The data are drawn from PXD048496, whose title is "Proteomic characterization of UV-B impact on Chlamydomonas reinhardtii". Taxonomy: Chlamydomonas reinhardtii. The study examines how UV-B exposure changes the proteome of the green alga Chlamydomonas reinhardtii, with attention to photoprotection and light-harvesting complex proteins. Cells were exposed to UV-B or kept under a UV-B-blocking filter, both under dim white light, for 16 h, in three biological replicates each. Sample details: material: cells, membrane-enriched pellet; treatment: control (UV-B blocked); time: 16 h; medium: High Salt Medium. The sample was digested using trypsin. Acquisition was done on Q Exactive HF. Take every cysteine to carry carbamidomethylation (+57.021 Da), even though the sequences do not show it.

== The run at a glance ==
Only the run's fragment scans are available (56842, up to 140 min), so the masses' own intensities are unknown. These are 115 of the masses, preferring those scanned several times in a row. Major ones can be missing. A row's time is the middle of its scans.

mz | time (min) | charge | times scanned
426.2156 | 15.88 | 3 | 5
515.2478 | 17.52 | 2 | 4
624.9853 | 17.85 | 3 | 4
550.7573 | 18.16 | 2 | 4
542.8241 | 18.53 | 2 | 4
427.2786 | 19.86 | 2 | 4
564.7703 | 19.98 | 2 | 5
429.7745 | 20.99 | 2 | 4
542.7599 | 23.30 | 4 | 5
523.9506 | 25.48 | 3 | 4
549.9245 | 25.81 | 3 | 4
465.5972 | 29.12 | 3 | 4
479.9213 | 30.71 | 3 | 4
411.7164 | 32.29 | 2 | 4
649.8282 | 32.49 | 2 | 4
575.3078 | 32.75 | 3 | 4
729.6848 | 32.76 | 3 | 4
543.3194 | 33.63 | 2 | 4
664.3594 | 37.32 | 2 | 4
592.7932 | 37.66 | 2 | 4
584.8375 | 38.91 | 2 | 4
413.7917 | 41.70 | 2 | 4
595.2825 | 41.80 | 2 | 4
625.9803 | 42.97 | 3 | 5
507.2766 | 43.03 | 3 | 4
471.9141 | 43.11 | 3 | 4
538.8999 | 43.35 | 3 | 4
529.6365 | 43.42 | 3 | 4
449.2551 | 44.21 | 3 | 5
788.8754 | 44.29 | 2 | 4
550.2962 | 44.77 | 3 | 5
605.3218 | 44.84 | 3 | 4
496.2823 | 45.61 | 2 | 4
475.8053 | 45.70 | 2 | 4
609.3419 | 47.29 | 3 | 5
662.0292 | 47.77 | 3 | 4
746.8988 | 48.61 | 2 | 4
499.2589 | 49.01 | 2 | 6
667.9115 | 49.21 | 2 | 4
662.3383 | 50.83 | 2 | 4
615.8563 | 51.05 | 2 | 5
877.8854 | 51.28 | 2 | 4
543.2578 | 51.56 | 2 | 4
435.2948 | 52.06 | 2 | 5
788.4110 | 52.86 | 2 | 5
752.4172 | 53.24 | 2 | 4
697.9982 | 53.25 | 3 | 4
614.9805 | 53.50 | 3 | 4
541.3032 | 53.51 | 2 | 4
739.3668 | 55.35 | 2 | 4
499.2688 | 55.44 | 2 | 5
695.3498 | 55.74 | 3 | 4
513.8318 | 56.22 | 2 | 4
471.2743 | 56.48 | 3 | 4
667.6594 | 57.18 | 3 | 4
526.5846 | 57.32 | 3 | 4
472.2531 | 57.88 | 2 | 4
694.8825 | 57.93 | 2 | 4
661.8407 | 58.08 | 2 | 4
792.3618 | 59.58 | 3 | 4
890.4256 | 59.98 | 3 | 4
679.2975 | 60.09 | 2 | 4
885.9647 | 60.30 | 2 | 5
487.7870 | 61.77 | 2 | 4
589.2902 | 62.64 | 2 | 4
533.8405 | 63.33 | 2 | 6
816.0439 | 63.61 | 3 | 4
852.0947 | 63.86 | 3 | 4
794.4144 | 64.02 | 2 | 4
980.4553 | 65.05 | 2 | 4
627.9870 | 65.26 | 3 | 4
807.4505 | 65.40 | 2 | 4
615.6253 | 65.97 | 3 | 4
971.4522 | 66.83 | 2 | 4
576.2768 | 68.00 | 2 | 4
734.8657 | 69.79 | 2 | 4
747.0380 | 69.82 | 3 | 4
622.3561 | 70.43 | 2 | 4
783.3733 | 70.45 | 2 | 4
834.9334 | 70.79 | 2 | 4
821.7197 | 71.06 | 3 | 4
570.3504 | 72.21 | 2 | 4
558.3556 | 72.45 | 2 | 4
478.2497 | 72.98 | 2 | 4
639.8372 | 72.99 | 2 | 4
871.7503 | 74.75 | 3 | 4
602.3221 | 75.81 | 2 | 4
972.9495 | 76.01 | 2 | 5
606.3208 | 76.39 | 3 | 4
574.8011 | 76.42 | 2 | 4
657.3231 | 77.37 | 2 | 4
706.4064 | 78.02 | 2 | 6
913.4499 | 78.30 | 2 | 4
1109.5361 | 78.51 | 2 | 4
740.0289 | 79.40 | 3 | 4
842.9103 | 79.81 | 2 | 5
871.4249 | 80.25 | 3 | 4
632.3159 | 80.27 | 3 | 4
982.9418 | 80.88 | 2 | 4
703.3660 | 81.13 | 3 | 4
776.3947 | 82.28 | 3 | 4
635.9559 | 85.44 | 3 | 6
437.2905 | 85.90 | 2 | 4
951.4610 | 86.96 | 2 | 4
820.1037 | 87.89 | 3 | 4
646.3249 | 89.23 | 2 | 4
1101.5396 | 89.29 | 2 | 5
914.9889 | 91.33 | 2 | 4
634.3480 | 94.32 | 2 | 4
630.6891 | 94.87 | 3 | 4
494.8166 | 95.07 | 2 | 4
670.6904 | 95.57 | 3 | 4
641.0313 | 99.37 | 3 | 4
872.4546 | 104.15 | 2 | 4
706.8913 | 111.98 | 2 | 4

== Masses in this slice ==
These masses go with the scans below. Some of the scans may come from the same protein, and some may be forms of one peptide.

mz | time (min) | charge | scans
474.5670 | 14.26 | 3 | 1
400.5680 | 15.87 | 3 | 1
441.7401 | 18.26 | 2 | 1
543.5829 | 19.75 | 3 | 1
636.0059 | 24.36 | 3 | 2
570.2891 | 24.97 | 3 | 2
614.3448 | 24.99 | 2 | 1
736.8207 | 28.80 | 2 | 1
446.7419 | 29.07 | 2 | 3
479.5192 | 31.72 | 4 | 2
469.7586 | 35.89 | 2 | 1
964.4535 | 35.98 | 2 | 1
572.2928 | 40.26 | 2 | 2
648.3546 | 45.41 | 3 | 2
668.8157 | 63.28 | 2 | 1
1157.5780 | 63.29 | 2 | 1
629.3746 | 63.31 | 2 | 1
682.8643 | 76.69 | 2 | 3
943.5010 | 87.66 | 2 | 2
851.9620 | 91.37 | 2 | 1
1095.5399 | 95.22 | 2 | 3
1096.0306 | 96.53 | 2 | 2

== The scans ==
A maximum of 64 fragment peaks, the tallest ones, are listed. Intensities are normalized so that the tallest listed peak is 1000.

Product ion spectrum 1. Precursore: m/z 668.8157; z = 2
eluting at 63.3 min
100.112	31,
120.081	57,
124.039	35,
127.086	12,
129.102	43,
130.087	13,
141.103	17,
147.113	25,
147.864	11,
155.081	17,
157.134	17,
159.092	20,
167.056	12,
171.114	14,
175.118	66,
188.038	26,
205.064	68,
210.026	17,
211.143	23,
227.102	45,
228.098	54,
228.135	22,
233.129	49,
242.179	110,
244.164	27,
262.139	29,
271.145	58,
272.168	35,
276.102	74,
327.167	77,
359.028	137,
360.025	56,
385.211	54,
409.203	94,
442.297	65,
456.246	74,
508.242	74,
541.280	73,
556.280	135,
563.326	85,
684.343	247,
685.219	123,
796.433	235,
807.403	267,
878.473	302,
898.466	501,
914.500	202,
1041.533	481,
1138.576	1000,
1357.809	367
Best hit: GM(ox)AYTLGAFFDK - 0.99
Peak assignments: y1 (147.113), y2 (262.139), y3 (409.203), y4 (556.280), y6 (684.343), y8 (898.466), b2 (205.064), b3 (276.102), y1-18 (129.102), y1-17 (130.087), F immonium (120.081)

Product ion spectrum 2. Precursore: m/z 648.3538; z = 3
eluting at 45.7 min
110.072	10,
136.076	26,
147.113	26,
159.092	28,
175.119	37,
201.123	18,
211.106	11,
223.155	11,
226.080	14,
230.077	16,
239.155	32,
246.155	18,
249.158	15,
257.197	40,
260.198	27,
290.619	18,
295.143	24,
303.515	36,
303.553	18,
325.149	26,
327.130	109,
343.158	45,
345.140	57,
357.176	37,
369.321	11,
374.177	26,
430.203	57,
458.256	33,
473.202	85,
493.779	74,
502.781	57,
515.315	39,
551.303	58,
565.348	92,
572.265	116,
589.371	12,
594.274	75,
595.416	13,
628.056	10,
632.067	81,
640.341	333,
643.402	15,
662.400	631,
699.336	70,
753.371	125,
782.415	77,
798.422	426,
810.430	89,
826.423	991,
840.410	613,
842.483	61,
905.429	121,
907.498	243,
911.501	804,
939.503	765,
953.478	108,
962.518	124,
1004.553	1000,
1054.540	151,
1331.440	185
Best hit: (fo)-ASSRPLWLPGSTPPAHLK - 0.70 or other - 0.30
Peak assignments: y1 (147.113), y2 (260.198), y5 (565.348), y6 (662.400), y9 (907.498), y10 (1004.553), y10^2 (502.781), b4 (430.203), b6 (640.341), b7 (826.423), b8 (939.503), y10-18^2 (493.779), a7 (798.422), internal PGST (343.158), H immonium (110.072), W immonium (159.092)

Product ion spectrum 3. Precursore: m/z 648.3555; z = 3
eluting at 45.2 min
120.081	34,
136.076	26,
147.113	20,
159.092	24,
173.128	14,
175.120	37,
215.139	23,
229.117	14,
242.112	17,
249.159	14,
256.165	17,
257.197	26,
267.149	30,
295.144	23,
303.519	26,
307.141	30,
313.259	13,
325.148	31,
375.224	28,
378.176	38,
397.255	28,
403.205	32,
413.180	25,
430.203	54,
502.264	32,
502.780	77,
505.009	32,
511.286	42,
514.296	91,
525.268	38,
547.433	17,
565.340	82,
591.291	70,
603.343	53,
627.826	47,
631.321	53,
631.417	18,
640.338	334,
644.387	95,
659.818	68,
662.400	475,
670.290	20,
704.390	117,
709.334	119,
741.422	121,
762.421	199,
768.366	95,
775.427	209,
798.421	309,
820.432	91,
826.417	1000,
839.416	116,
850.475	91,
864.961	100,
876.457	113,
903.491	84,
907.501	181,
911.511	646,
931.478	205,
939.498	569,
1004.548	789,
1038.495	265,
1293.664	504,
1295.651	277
Best hit: (fo)-ASSRPLWLPGSTPPAHLK - 0.85 or other - 0.15
Peak assignments: y1 (147.113), y3 (397.255), y5 (565.340), y6 (662.400), y8 (850.475), y9 (907.501), y10 (1004.548), y10^2 (502.780), b4 (430.203), b6 (640.338), b7 (826.417), b8 (939.498), b4-17 (413.180), a7 (798.421), a8 (911.511), internal PGS (242.112), internal PPAH (403.205), W immonium (159.092)

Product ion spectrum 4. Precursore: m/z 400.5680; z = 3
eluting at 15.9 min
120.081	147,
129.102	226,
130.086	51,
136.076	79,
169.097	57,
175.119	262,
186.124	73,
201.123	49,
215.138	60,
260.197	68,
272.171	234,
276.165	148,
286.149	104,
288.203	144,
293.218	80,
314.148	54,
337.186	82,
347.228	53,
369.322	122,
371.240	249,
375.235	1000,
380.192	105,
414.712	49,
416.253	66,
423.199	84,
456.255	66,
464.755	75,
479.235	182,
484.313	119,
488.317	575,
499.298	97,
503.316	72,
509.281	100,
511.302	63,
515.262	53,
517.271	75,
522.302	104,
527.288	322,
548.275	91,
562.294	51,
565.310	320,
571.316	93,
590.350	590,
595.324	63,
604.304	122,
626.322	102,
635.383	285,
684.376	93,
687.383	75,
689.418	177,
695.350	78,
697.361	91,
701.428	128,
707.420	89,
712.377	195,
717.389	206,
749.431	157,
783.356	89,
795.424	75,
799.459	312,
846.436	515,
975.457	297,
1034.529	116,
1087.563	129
Best hit: GKPAPNFIVTR - 0.99
Peak assignments: y1 (175.119), y2 (276.165), y3 (375.235), y4 (488.317), y5 (635.383), y6 (749.431), b2 (186.124), b6 (565.310), b7 (712.377), b2-17 (169.097), b4-17 (337.186), b7-17 (695.350), internal PAPN (380.192), F immonium (120.081)

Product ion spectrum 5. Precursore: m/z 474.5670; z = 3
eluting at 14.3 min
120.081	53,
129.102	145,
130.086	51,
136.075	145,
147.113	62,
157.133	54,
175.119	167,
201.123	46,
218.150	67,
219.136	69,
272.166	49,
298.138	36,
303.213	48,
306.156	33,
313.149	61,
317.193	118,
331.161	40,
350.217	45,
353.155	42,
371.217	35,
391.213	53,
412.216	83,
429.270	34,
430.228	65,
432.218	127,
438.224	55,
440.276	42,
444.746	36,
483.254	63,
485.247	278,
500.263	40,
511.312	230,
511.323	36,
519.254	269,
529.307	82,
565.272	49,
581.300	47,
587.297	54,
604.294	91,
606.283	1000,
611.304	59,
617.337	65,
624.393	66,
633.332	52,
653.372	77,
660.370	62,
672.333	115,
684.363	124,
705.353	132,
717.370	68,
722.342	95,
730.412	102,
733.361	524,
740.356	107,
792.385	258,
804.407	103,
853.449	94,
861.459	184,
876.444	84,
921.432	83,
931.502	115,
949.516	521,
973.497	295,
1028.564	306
Best hit: SATAVAESVSSDAAR - 0.99
Peak assignments: y1 (175.119), y3 (317.193), y4 (432.218), y5 (519.254), y6 (606.283), y7 (705.353), y8 (792.385), y9 (921.432), b4 (331.161), b5 (430.228), b4-18 (313.149), b5-18 (412.216), b6-18 (483.254)

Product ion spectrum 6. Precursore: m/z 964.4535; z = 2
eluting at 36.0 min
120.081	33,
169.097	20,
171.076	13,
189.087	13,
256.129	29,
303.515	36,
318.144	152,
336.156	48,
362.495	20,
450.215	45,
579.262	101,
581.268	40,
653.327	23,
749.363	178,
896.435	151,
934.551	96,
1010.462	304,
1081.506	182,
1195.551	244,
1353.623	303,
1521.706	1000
Best hit: STFAPASANANFGIEDSTK - 0.99
Peak assignments: y4 (450.215), y5 (579.262), y7 (749.363), y8 (896.435), y9 (1010.462), y10 (1081.506), y11 (1195.551), y13 (1353.623), y15 (1521.706), b2 (189.087), b3 (336.156), b2-18 (171.076), b3-18 (318.144), internal AP (169.097), internal PAS (256.129), F immonium (120.081)

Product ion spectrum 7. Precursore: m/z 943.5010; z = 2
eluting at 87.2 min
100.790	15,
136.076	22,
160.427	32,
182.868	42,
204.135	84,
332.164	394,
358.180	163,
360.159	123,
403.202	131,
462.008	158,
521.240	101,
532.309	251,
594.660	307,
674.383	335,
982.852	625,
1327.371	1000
Best hit: LAM(ox)LAFVGFVM(ox)AAQVTGK - 0.60 or other - 0.40
Peak assignments: y2 (204.135), y5 (532.309), y7 (674.383), b3 (332.164), internal AM(ox)LA (403.202)

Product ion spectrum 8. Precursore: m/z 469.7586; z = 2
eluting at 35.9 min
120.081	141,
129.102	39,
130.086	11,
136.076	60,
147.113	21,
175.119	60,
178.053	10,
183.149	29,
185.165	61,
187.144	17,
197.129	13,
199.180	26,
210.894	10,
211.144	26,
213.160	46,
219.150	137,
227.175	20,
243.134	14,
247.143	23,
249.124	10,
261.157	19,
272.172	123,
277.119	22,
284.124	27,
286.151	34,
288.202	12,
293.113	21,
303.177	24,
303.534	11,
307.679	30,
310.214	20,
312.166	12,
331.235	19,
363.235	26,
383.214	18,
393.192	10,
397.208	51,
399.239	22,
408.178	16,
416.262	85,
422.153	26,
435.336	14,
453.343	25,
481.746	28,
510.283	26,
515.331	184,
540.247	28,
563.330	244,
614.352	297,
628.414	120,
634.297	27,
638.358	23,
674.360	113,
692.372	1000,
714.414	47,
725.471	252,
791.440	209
Best hit: FVEFLQR - 0.99
Peak assignments: y1 (175.119), y2 (303.177), y3 (416.262), y4 (563.330), y5 (692.372), y6 (791.440), b2 (247.143), y2-17 (286.151), y3-17 (399.239), y5-18 (674.360), a2 (219.150), internal EF-28 (249.124), internal EF (277.119), F immonium (120.081)

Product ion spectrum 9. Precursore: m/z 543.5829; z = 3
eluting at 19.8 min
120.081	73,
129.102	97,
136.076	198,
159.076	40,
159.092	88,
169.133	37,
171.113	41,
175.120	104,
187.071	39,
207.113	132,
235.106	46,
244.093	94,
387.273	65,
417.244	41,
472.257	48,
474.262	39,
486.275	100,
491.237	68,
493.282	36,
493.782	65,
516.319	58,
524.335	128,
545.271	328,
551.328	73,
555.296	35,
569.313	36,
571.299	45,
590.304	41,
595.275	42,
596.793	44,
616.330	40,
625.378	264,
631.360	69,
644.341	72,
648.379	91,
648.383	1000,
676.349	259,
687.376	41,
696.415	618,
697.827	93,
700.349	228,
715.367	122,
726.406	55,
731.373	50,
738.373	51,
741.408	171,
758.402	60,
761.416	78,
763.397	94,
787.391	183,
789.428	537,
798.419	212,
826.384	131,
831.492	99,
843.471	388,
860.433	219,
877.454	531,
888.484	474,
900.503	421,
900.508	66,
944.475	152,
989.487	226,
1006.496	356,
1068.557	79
Best hit: YASDWENDPTFKR - 0.99
Peak assignments: y1 (175.120), y4 (551.328), y5 (648.383), y6 (763.397), y7 (877.454), y8 (1006.496), y9^2 (596.793), y11^2 (697.827), b2 (235.106), y5-17 (631.360), y7-17 (860.433), y8-17 (989.487), a2 (207.113), F immonium (120.081), Y immonium (136.076), W immonium (159.092)

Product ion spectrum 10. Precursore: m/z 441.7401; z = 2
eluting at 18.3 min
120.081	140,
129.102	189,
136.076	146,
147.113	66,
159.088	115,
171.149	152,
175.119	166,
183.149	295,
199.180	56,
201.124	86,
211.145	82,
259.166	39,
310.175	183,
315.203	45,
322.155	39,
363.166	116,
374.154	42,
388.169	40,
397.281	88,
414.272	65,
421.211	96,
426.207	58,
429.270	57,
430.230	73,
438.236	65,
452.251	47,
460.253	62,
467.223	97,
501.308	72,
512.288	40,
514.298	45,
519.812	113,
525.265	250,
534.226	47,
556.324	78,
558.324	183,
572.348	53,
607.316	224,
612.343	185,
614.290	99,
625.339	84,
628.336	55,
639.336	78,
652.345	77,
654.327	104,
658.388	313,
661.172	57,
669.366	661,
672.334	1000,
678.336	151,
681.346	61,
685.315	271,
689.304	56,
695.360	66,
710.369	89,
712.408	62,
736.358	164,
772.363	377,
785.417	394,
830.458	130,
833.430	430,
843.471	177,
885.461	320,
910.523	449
Best hit: PIFSQYK - 0.99
Peak assignments: y1 (147.113), y2 (310.175), y3 (438.236), y4 (525.265), y5 (672.334), y6 (785.417), b2 (211.145), b6 (736.358), y1-18 (129.102), y3-17 (421.211), y5-18 (654.327), a2 (183.149), internal FSQ (363.166), F immonium (120.081), Y immonium (136.076)

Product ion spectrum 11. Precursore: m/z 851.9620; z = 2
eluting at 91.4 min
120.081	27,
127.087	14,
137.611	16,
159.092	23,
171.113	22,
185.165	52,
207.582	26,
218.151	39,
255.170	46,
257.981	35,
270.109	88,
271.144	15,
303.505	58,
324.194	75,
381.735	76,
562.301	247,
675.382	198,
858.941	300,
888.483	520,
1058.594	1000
Best hit: VLGPDYGLNVISAWAK - 0.90
Peak assignments: y2 (218.151), y5 (562.301), y6 (675.382), y8 (888.483), y10 (1058.594), a2 (185.165), internal LG (171.113), internal GPD (270.109), W immonium (159.092)

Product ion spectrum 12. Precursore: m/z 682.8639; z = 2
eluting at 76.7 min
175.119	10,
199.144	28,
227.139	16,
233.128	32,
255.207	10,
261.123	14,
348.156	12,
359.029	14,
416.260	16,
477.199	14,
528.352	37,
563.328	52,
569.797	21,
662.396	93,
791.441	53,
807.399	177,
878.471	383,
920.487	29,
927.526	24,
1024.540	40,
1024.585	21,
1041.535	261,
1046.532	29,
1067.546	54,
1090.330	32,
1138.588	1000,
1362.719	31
Best hit: unknown

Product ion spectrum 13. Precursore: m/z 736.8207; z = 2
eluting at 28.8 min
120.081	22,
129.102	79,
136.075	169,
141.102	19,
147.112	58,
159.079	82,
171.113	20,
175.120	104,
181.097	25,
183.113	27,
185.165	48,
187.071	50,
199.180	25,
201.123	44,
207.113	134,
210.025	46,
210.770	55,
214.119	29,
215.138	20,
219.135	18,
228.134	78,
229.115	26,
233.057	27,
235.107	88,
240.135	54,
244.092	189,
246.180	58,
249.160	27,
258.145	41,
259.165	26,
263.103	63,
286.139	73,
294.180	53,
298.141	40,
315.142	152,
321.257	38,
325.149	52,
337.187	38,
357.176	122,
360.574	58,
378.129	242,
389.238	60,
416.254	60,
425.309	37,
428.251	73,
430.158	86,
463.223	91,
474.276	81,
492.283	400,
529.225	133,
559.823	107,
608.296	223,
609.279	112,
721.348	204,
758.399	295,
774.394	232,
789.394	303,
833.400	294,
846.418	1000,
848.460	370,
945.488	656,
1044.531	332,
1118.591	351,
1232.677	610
Against scan 9, this peptide measures about 156.10 Da lighter. Recurring here: scan 9's b2. Shifted by that mass: that scan's y5 to 492.283 (y4 here), y7 to 721.348 (y6 here).
Best hit: YASDWENDPTFK - 0.90
Peak assignments: y1 (147.112), y2 (294.180), y4 (492.283), y6 (721.348), b2 (235.107), y1-18 (129.102), a2 (207.113), F immonium (120.081), Y immonium (136.075)
Another precursor seems to contribute: DAGADVVGGDDLIEK, charge 2, m/z 737.36; its peaks: b2 (187.071), b3 (244.092), y3 (389.238), b5 (430.158), b6 (529.225), y7 (789.394), y8 (846.418), y9 (945.488)

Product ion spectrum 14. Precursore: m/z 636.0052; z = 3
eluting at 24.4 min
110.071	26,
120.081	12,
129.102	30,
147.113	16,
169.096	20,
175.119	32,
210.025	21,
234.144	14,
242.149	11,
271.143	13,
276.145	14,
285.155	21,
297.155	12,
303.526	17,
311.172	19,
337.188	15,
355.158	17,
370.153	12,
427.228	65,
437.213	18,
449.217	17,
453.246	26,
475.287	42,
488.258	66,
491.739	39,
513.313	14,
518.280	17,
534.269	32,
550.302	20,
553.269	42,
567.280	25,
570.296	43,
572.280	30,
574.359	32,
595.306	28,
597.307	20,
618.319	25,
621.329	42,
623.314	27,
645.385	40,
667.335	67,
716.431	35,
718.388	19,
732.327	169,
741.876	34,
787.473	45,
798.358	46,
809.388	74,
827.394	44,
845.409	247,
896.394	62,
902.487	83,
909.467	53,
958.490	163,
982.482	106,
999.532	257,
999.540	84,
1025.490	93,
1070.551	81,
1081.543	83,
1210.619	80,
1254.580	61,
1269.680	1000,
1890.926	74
Best hit: AAAAPAPAAGSAPDAAAVAAVSK - 0.99
Peak assignments: y1 (147.113), y2 (234.144), y5 (475.287), y6 (574.359), y7 (645.385), y8 (716.431), y9 (787.473), y10 (902.487), y11 (999.540), b4 (285.155), b6 (453.246), b7 (550.302), b8 (621.329), y1-18 (129.102), y13-18^2 (570.296), y17-18^2 (718.388), y22-17^2 (909.467)

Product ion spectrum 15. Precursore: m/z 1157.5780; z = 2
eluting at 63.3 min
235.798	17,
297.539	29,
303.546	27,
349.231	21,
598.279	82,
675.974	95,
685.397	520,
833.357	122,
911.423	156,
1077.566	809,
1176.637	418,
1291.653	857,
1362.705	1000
Best hit: VATEYSDALADVYTQPAATLGR with an M+2 precursor - 0.60 or other - 0.40
Peak assignments: y7 (685.397), y10 (1077.566), y11 (1176.637), y12 (1291.653), y13 (1362.705)

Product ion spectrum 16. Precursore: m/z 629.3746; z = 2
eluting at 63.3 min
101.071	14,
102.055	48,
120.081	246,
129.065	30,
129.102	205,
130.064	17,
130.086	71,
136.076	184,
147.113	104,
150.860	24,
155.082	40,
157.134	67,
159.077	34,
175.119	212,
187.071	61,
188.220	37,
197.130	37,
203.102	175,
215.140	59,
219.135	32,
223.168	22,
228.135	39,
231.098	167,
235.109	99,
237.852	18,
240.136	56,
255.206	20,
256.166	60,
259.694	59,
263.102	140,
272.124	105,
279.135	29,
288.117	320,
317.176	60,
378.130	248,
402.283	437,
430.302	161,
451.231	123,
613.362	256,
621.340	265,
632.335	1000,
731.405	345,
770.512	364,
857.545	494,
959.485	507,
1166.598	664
Best hit: TEGLSGVALALVK - 0.99
Peak assignments: y1 (147.113), y4 (430.302), y8 (770.512), y9 (857.545), b2 (231.098), b3 (288.117), y1-18 (129.102), y1-17 (130.086), a2 (203.102), internal GVA (228.135), internal ALA (256.166), E immonium (102.055)

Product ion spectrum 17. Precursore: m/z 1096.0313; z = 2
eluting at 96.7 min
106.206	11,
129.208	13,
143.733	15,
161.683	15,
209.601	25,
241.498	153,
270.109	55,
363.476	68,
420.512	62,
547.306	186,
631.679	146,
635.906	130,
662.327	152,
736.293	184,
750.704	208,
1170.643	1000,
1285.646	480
Best hit: GDLPGDFGFDPLGLGAN(deam)AESLK - 0.55 or other - 0.45
Peak assignments: y5 (547.306), y6 (662.327), y12 (1170.643), y13 (1285.646), internal PGD (270.109)

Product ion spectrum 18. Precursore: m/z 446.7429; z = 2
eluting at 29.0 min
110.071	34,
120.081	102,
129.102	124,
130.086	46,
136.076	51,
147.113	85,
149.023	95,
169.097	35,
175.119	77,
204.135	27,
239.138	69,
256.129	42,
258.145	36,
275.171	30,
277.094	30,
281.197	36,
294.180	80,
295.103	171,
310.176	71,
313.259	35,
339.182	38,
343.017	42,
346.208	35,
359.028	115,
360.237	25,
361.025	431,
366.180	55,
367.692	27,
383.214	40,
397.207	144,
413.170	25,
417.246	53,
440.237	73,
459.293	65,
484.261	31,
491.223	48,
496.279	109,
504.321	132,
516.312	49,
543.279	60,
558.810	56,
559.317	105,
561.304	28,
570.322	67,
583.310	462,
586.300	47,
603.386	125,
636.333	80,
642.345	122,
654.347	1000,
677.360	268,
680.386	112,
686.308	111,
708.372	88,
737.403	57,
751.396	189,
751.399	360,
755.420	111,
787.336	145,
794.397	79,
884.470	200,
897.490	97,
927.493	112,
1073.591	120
Best hit: (fo)-IPASVSYK - 0.85 or other - 0.15
Peak assignments: y1 (147.113), y6 (654.347), y7 (751.399), b2 (239.138), b3 (310.176), b4 (397.207), b5 (496.279), b6 (583.310), y1-18 (129.102), y1-17 (130.086), y6-18 (636.333), y7-17^2 (367.692), internal PAS (256.129), internal ASV (258.145), Y immonium (136.076)

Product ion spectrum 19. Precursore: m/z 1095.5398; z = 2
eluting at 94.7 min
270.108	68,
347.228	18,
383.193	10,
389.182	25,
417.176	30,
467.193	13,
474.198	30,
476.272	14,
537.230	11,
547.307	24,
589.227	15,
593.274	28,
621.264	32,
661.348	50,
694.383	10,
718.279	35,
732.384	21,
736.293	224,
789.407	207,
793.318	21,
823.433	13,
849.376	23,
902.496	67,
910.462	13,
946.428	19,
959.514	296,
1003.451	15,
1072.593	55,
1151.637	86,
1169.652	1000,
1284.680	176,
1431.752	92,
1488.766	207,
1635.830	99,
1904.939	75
Best hit: GDLPGDFGFDPLGLGANAESLK - 0.99
Peak assignments: y3 (347.228), y4 (476.272), y5 (547.307), y6 (661.348), y7 (732.384), y8 (789.407), y9 (902.496), y10 (959.514), y11 (1072.593), y12 (1169.652), y13 (1284.680), y14 (1431.752), y15 (1488.766), y16 (1635.830), y19 (1904.939), b4 (383.193), y12-18 (1151.637), b6-18 (537.230), internal PGD (270.108), internal PGDF (417.176), internal DFGF (467.193), internal PGDFG (474.198), internal PGDFGF (621.264)

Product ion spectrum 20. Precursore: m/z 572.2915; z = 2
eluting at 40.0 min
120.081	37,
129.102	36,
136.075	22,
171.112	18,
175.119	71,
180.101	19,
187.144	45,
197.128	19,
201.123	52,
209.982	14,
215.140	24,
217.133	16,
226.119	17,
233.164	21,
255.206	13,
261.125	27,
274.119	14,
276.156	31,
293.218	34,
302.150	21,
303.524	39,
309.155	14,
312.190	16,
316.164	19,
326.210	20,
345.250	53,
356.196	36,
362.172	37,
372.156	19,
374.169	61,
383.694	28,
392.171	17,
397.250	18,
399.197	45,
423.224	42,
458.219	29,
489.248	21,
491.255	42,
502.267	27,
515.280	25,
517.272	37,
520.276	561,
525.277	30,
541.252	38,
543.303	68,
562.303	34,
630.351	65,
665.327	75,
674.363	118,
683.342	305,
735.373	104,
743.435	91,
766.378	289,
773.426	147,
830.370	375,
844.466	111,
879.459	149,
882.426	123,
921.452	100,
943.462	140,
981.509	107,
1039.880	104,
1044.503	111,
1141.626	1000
Best hit: VTIM(ox)YPFEK - 0.99
Peak assignments: y2 (276.156), y3 (423.224), y4 (520.276), y5 (683.342), y6 (830.370), y7 (943.462), y8 (1044.503), b2 (201.123), y1-18 (129.102), y4-18 (502.267), y5-18 (665.327), y6-64 (766.378), y7-64 (879.459), internal TIM(ox) (362.172), internal PFE (374.169), F immonium (120.081), Y immonium (136.075)

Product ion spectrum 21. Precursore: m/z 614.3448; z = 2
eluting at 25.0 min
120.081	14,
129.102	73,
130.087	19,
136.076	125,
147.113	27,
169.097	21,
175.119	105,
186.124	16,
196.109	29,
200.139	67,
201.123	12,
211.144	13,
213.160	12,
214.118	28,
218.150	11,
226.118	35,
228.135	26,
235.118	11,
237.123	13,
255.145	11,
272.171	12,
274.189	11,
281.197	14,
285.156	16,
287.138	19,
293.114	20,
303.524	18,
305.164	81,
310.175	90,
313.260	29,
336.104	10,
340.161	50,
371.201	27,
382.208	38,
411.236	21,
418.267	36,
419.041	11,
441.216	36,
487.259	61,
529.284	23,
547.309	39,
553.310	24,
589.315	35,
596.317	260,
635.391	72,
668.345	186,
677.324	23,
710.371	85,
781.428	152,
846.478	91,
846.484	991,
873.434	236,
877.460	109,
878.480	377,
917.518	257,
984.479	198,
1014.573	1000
Against scan 4, this peptide measures about 27.99 Da heavier. Shared peaks include scan 4's y1 and y5. Shifted by that mass: that scan's b2 to 214.118.
Best hit: (fo)-GKPAPNFIVTR - 0.80 or other - 0.20
Peak assignments: y1 (175.119), y5 (635.391), y7 (846.484), y8 (917.518), y9 (1014.573), b2 (214.118), b4 (382.208), b2-18 (196.109), a2 (186.124), internal PA (169.097), internal VT (201.123), internal IV (213.160), F immonium (120.081)

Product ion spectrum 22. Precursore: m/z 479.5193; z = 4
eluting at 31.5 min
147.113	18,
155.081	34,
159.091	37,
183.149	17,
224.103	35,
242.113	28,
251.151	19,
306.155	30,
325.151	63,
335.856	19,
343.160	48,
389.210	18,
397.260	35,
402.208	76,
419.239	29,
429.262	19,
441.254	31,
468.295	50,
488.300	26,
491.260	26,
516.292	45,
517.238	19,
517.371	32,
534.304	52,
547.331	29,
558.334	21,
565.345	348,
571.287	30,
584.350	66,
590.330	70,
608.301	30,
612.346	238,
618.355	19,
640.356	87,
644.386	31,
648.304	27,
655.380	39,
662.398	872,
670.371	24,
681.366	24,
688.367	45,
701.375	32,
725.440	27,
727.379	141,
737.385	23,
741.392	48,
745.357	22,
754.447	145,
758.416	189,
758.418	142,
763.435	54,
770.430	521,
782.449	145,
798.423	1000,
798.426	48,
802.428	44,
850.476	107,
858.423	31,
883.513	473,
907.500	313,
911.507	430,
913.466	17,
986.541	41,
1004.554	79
Relative to scan 3, this peptide measures about 28.00 Da lighter. The peaks in common include scan 3's y1, y3, y5, y6, y8, y9 and y10. Moved by the same mass: scan 3's b4 to 402.208, b6 to 612.346, b7 to 798.426, b8 to 911.507.
Best hit: ASSRPLWLPGSTPPAHLK - 0.99
Peak assignments: y1 (147.113), y3 (397.260), y4 (468.295), y5 (565.345), y6 (662.398), y8 (850.476), y9 (907.500), y10 (1004.554), b4 (402.208), b6 (612.346), b7 (798.426), b8 (911.507), y10-18 (986.541), a6 (584.350), a7 (770.430), a8 (883.513), internal PG (155.081), internal PGS-18 (224.103), internal PGS (242.113), internal HL (251.151), internal PAH (306.155), internal PGST (343.160), internal PAHL (419.239), internal PPAHL (516.292), W immonium (159.091)

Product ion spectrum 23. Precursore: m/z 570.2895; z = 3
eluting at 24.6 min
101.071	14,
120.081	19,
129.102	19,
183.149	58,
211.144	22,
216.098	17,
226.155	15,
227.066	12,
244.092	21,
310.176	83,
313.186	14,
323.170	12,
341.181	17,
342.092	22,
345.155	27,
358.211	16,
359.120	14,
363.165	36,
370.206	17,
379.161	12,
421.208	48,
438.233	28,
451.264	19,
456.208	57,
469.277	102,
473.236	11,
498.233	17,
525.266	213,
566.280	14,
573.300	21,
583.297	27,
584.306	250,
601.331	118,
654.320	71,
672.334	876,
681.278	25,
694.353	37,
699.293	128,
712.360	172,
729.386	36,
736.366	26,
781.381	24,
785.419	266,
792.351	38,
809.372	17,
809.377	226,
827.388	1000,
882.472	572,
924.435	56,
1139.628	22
Against scan 10, this peptide measures about 826.38 Da heavier. The peaks in common include scan 10's y2, y3, y4, y5 and y6.
Best hit: KPGSVDQDPIFSQYK - 0.99
Peak assignments: y2 (310.176), y3 (438.233), y4 (525.266), y5 (672.334), y6 (785.419), y7 (882.472), b2 (226.155), b4 (370.206), b5 (469.277), b6 (584.306), b7 (712.360), b8 (827.388), b9 (924.435), y1-18 (129.102), y3-17 (421.208), y5-18 (654.320), b5-18 (451.264), b7-18 (694.353), b8-18 (809.377), internal PI-28 (183.149), internal PI (211.144), internal SQ (216.098), internal DQ (244.092), internal PGSV (341.181), internal FSQ-18 (345.155), internal PIF (358.211), internal DQD (359.120), internal FSQ (363.165), internal SQY (379.161), internal PGSVD (456.208), internal DPIF (473.236), internal PIFSQ (573.300), internal PIFSQY (736.366), Q immonium (101.071), F immonium (120.081)

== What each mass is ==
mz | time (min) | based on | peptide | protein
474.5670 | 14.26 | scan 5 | SATAVAESVSSDAAR | Peptidase M50 domain-containing protein (A0A2K3DZR6)
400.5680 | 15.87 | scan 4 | GKPAPNFIVTR | Importin subunit alpha (A8J9Q1)
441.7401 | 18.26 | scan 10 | PIFSQYK | LhcI-5
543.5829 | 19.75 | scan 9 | YASDWENDPTFKR | NADH:ubiquinone oxidoreductase subunit 8 (Q6V9B1)
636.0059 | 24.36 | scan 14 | AAAAPAPAAGSAPDAAAVAAVSK | CBM20 domain-containing protein (A0A2K3CQ83)
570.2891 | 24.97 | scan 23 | KPGSVDQDPIFSQYK | LhcI-5
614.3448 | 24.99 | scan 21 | (fo)-GKPAPNFIVTR (uncertain) | Importin subunit alpha (A8J9Q1), if the peptide is right
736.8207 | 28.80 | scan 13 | YASDWENDPTFK | NADH:ubiquinone oxidoreductase subunit 8 (Q6V9B1)
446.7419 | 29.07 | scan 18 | (fo)-IPASVSYK | LhcI-5
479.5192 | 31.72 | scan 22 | ASSRPLWLPGSTPPAHLK | LhcI-5
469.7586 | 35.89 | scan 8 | FVEFLQR | Importin subunit alpha (A8J9Q1)
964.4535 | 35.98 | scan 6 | STFAPASANANFGIEDSTK | Importin subunit alpha (A8J9Q1)
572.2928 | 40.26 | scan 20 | VTIM(ox)YPFEK | NADH:ubiquinone oxidoreductase subunit 8 (Q6V9B1)
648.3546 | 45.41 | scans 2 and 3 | (fo)-ASSRPLWLPGSTPPAHLK | LhcI-5
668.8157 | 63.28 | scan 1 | GM(ox)AYTLGAFFDK | NADH:ubiquinone oxidoreductase subunit 8 (Q6V9B1)
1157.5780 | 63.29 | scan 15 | VATEYSDALADVYTQPAATLGR with an M+2 precursor (uncertain) | CBM20 domain-containing protein (A0A2K3CQ83), if the peptide is right
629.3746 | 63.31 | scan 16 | TEGLSGVALALVK | CBM20 domain-containing protein (A0A2K3CQ83)
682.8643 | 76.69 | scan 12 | no label | -
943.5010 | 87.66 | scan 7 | LAM(ox)LAFVGFVM(ox)AAQVTGK (uncertain) | LhcI-5, if the peptide is right
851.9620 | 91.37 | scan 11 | VLGPDYGLNVISAWAK | CBM20 domain-containing protein (A0A2K3CQ83)
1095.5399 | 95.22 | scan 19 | GDLPGDFGFDPLGLGANAESLK | LhcI-5
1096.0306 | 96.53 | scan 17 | GDLPGDFGFDPLGLGAN(deam)AESLK (uncertain) | LhcI-5, if the peptide is right

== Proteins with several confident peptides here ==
- Scans 1, 9, 13 and 20: 4 peptides of NADH:ubiquinone oxidoreductase subunit 8 (CHLRE_12g496750v5, Q6V9B1). These scans cover residues 52-64, 88-99 and 101-109 of its 231 residues.
- Scans 3, 10, 18, 19, 22 and 23: 5 peptides of Chlorophyll a-b binding protein, chloroplastic (LhcI-5, Q75VY6). These scans cover residues 26-65, 134-148 and 235-242 of its 257 residues. Scans 2, 7 and 17 may belong here too.
- Scans 4, 6 and 8: 3 peptides of Importin subunit alpha (CHLRE_04g215850v5, A8J9Q1). These scans cover residues 46-64, 121-127 and 232-242 of its 555 residues. Scan 21 may belong here too.
- Scans 11, 14 and 16: 3 peptides of CBM20 domain-containing protein (CHLRE_17g719900v5, A0A2K3CQ83). These scans cover residues 124-139, 251-263 and 845-867 of its 1244 residues. Scan 15 may belong here too.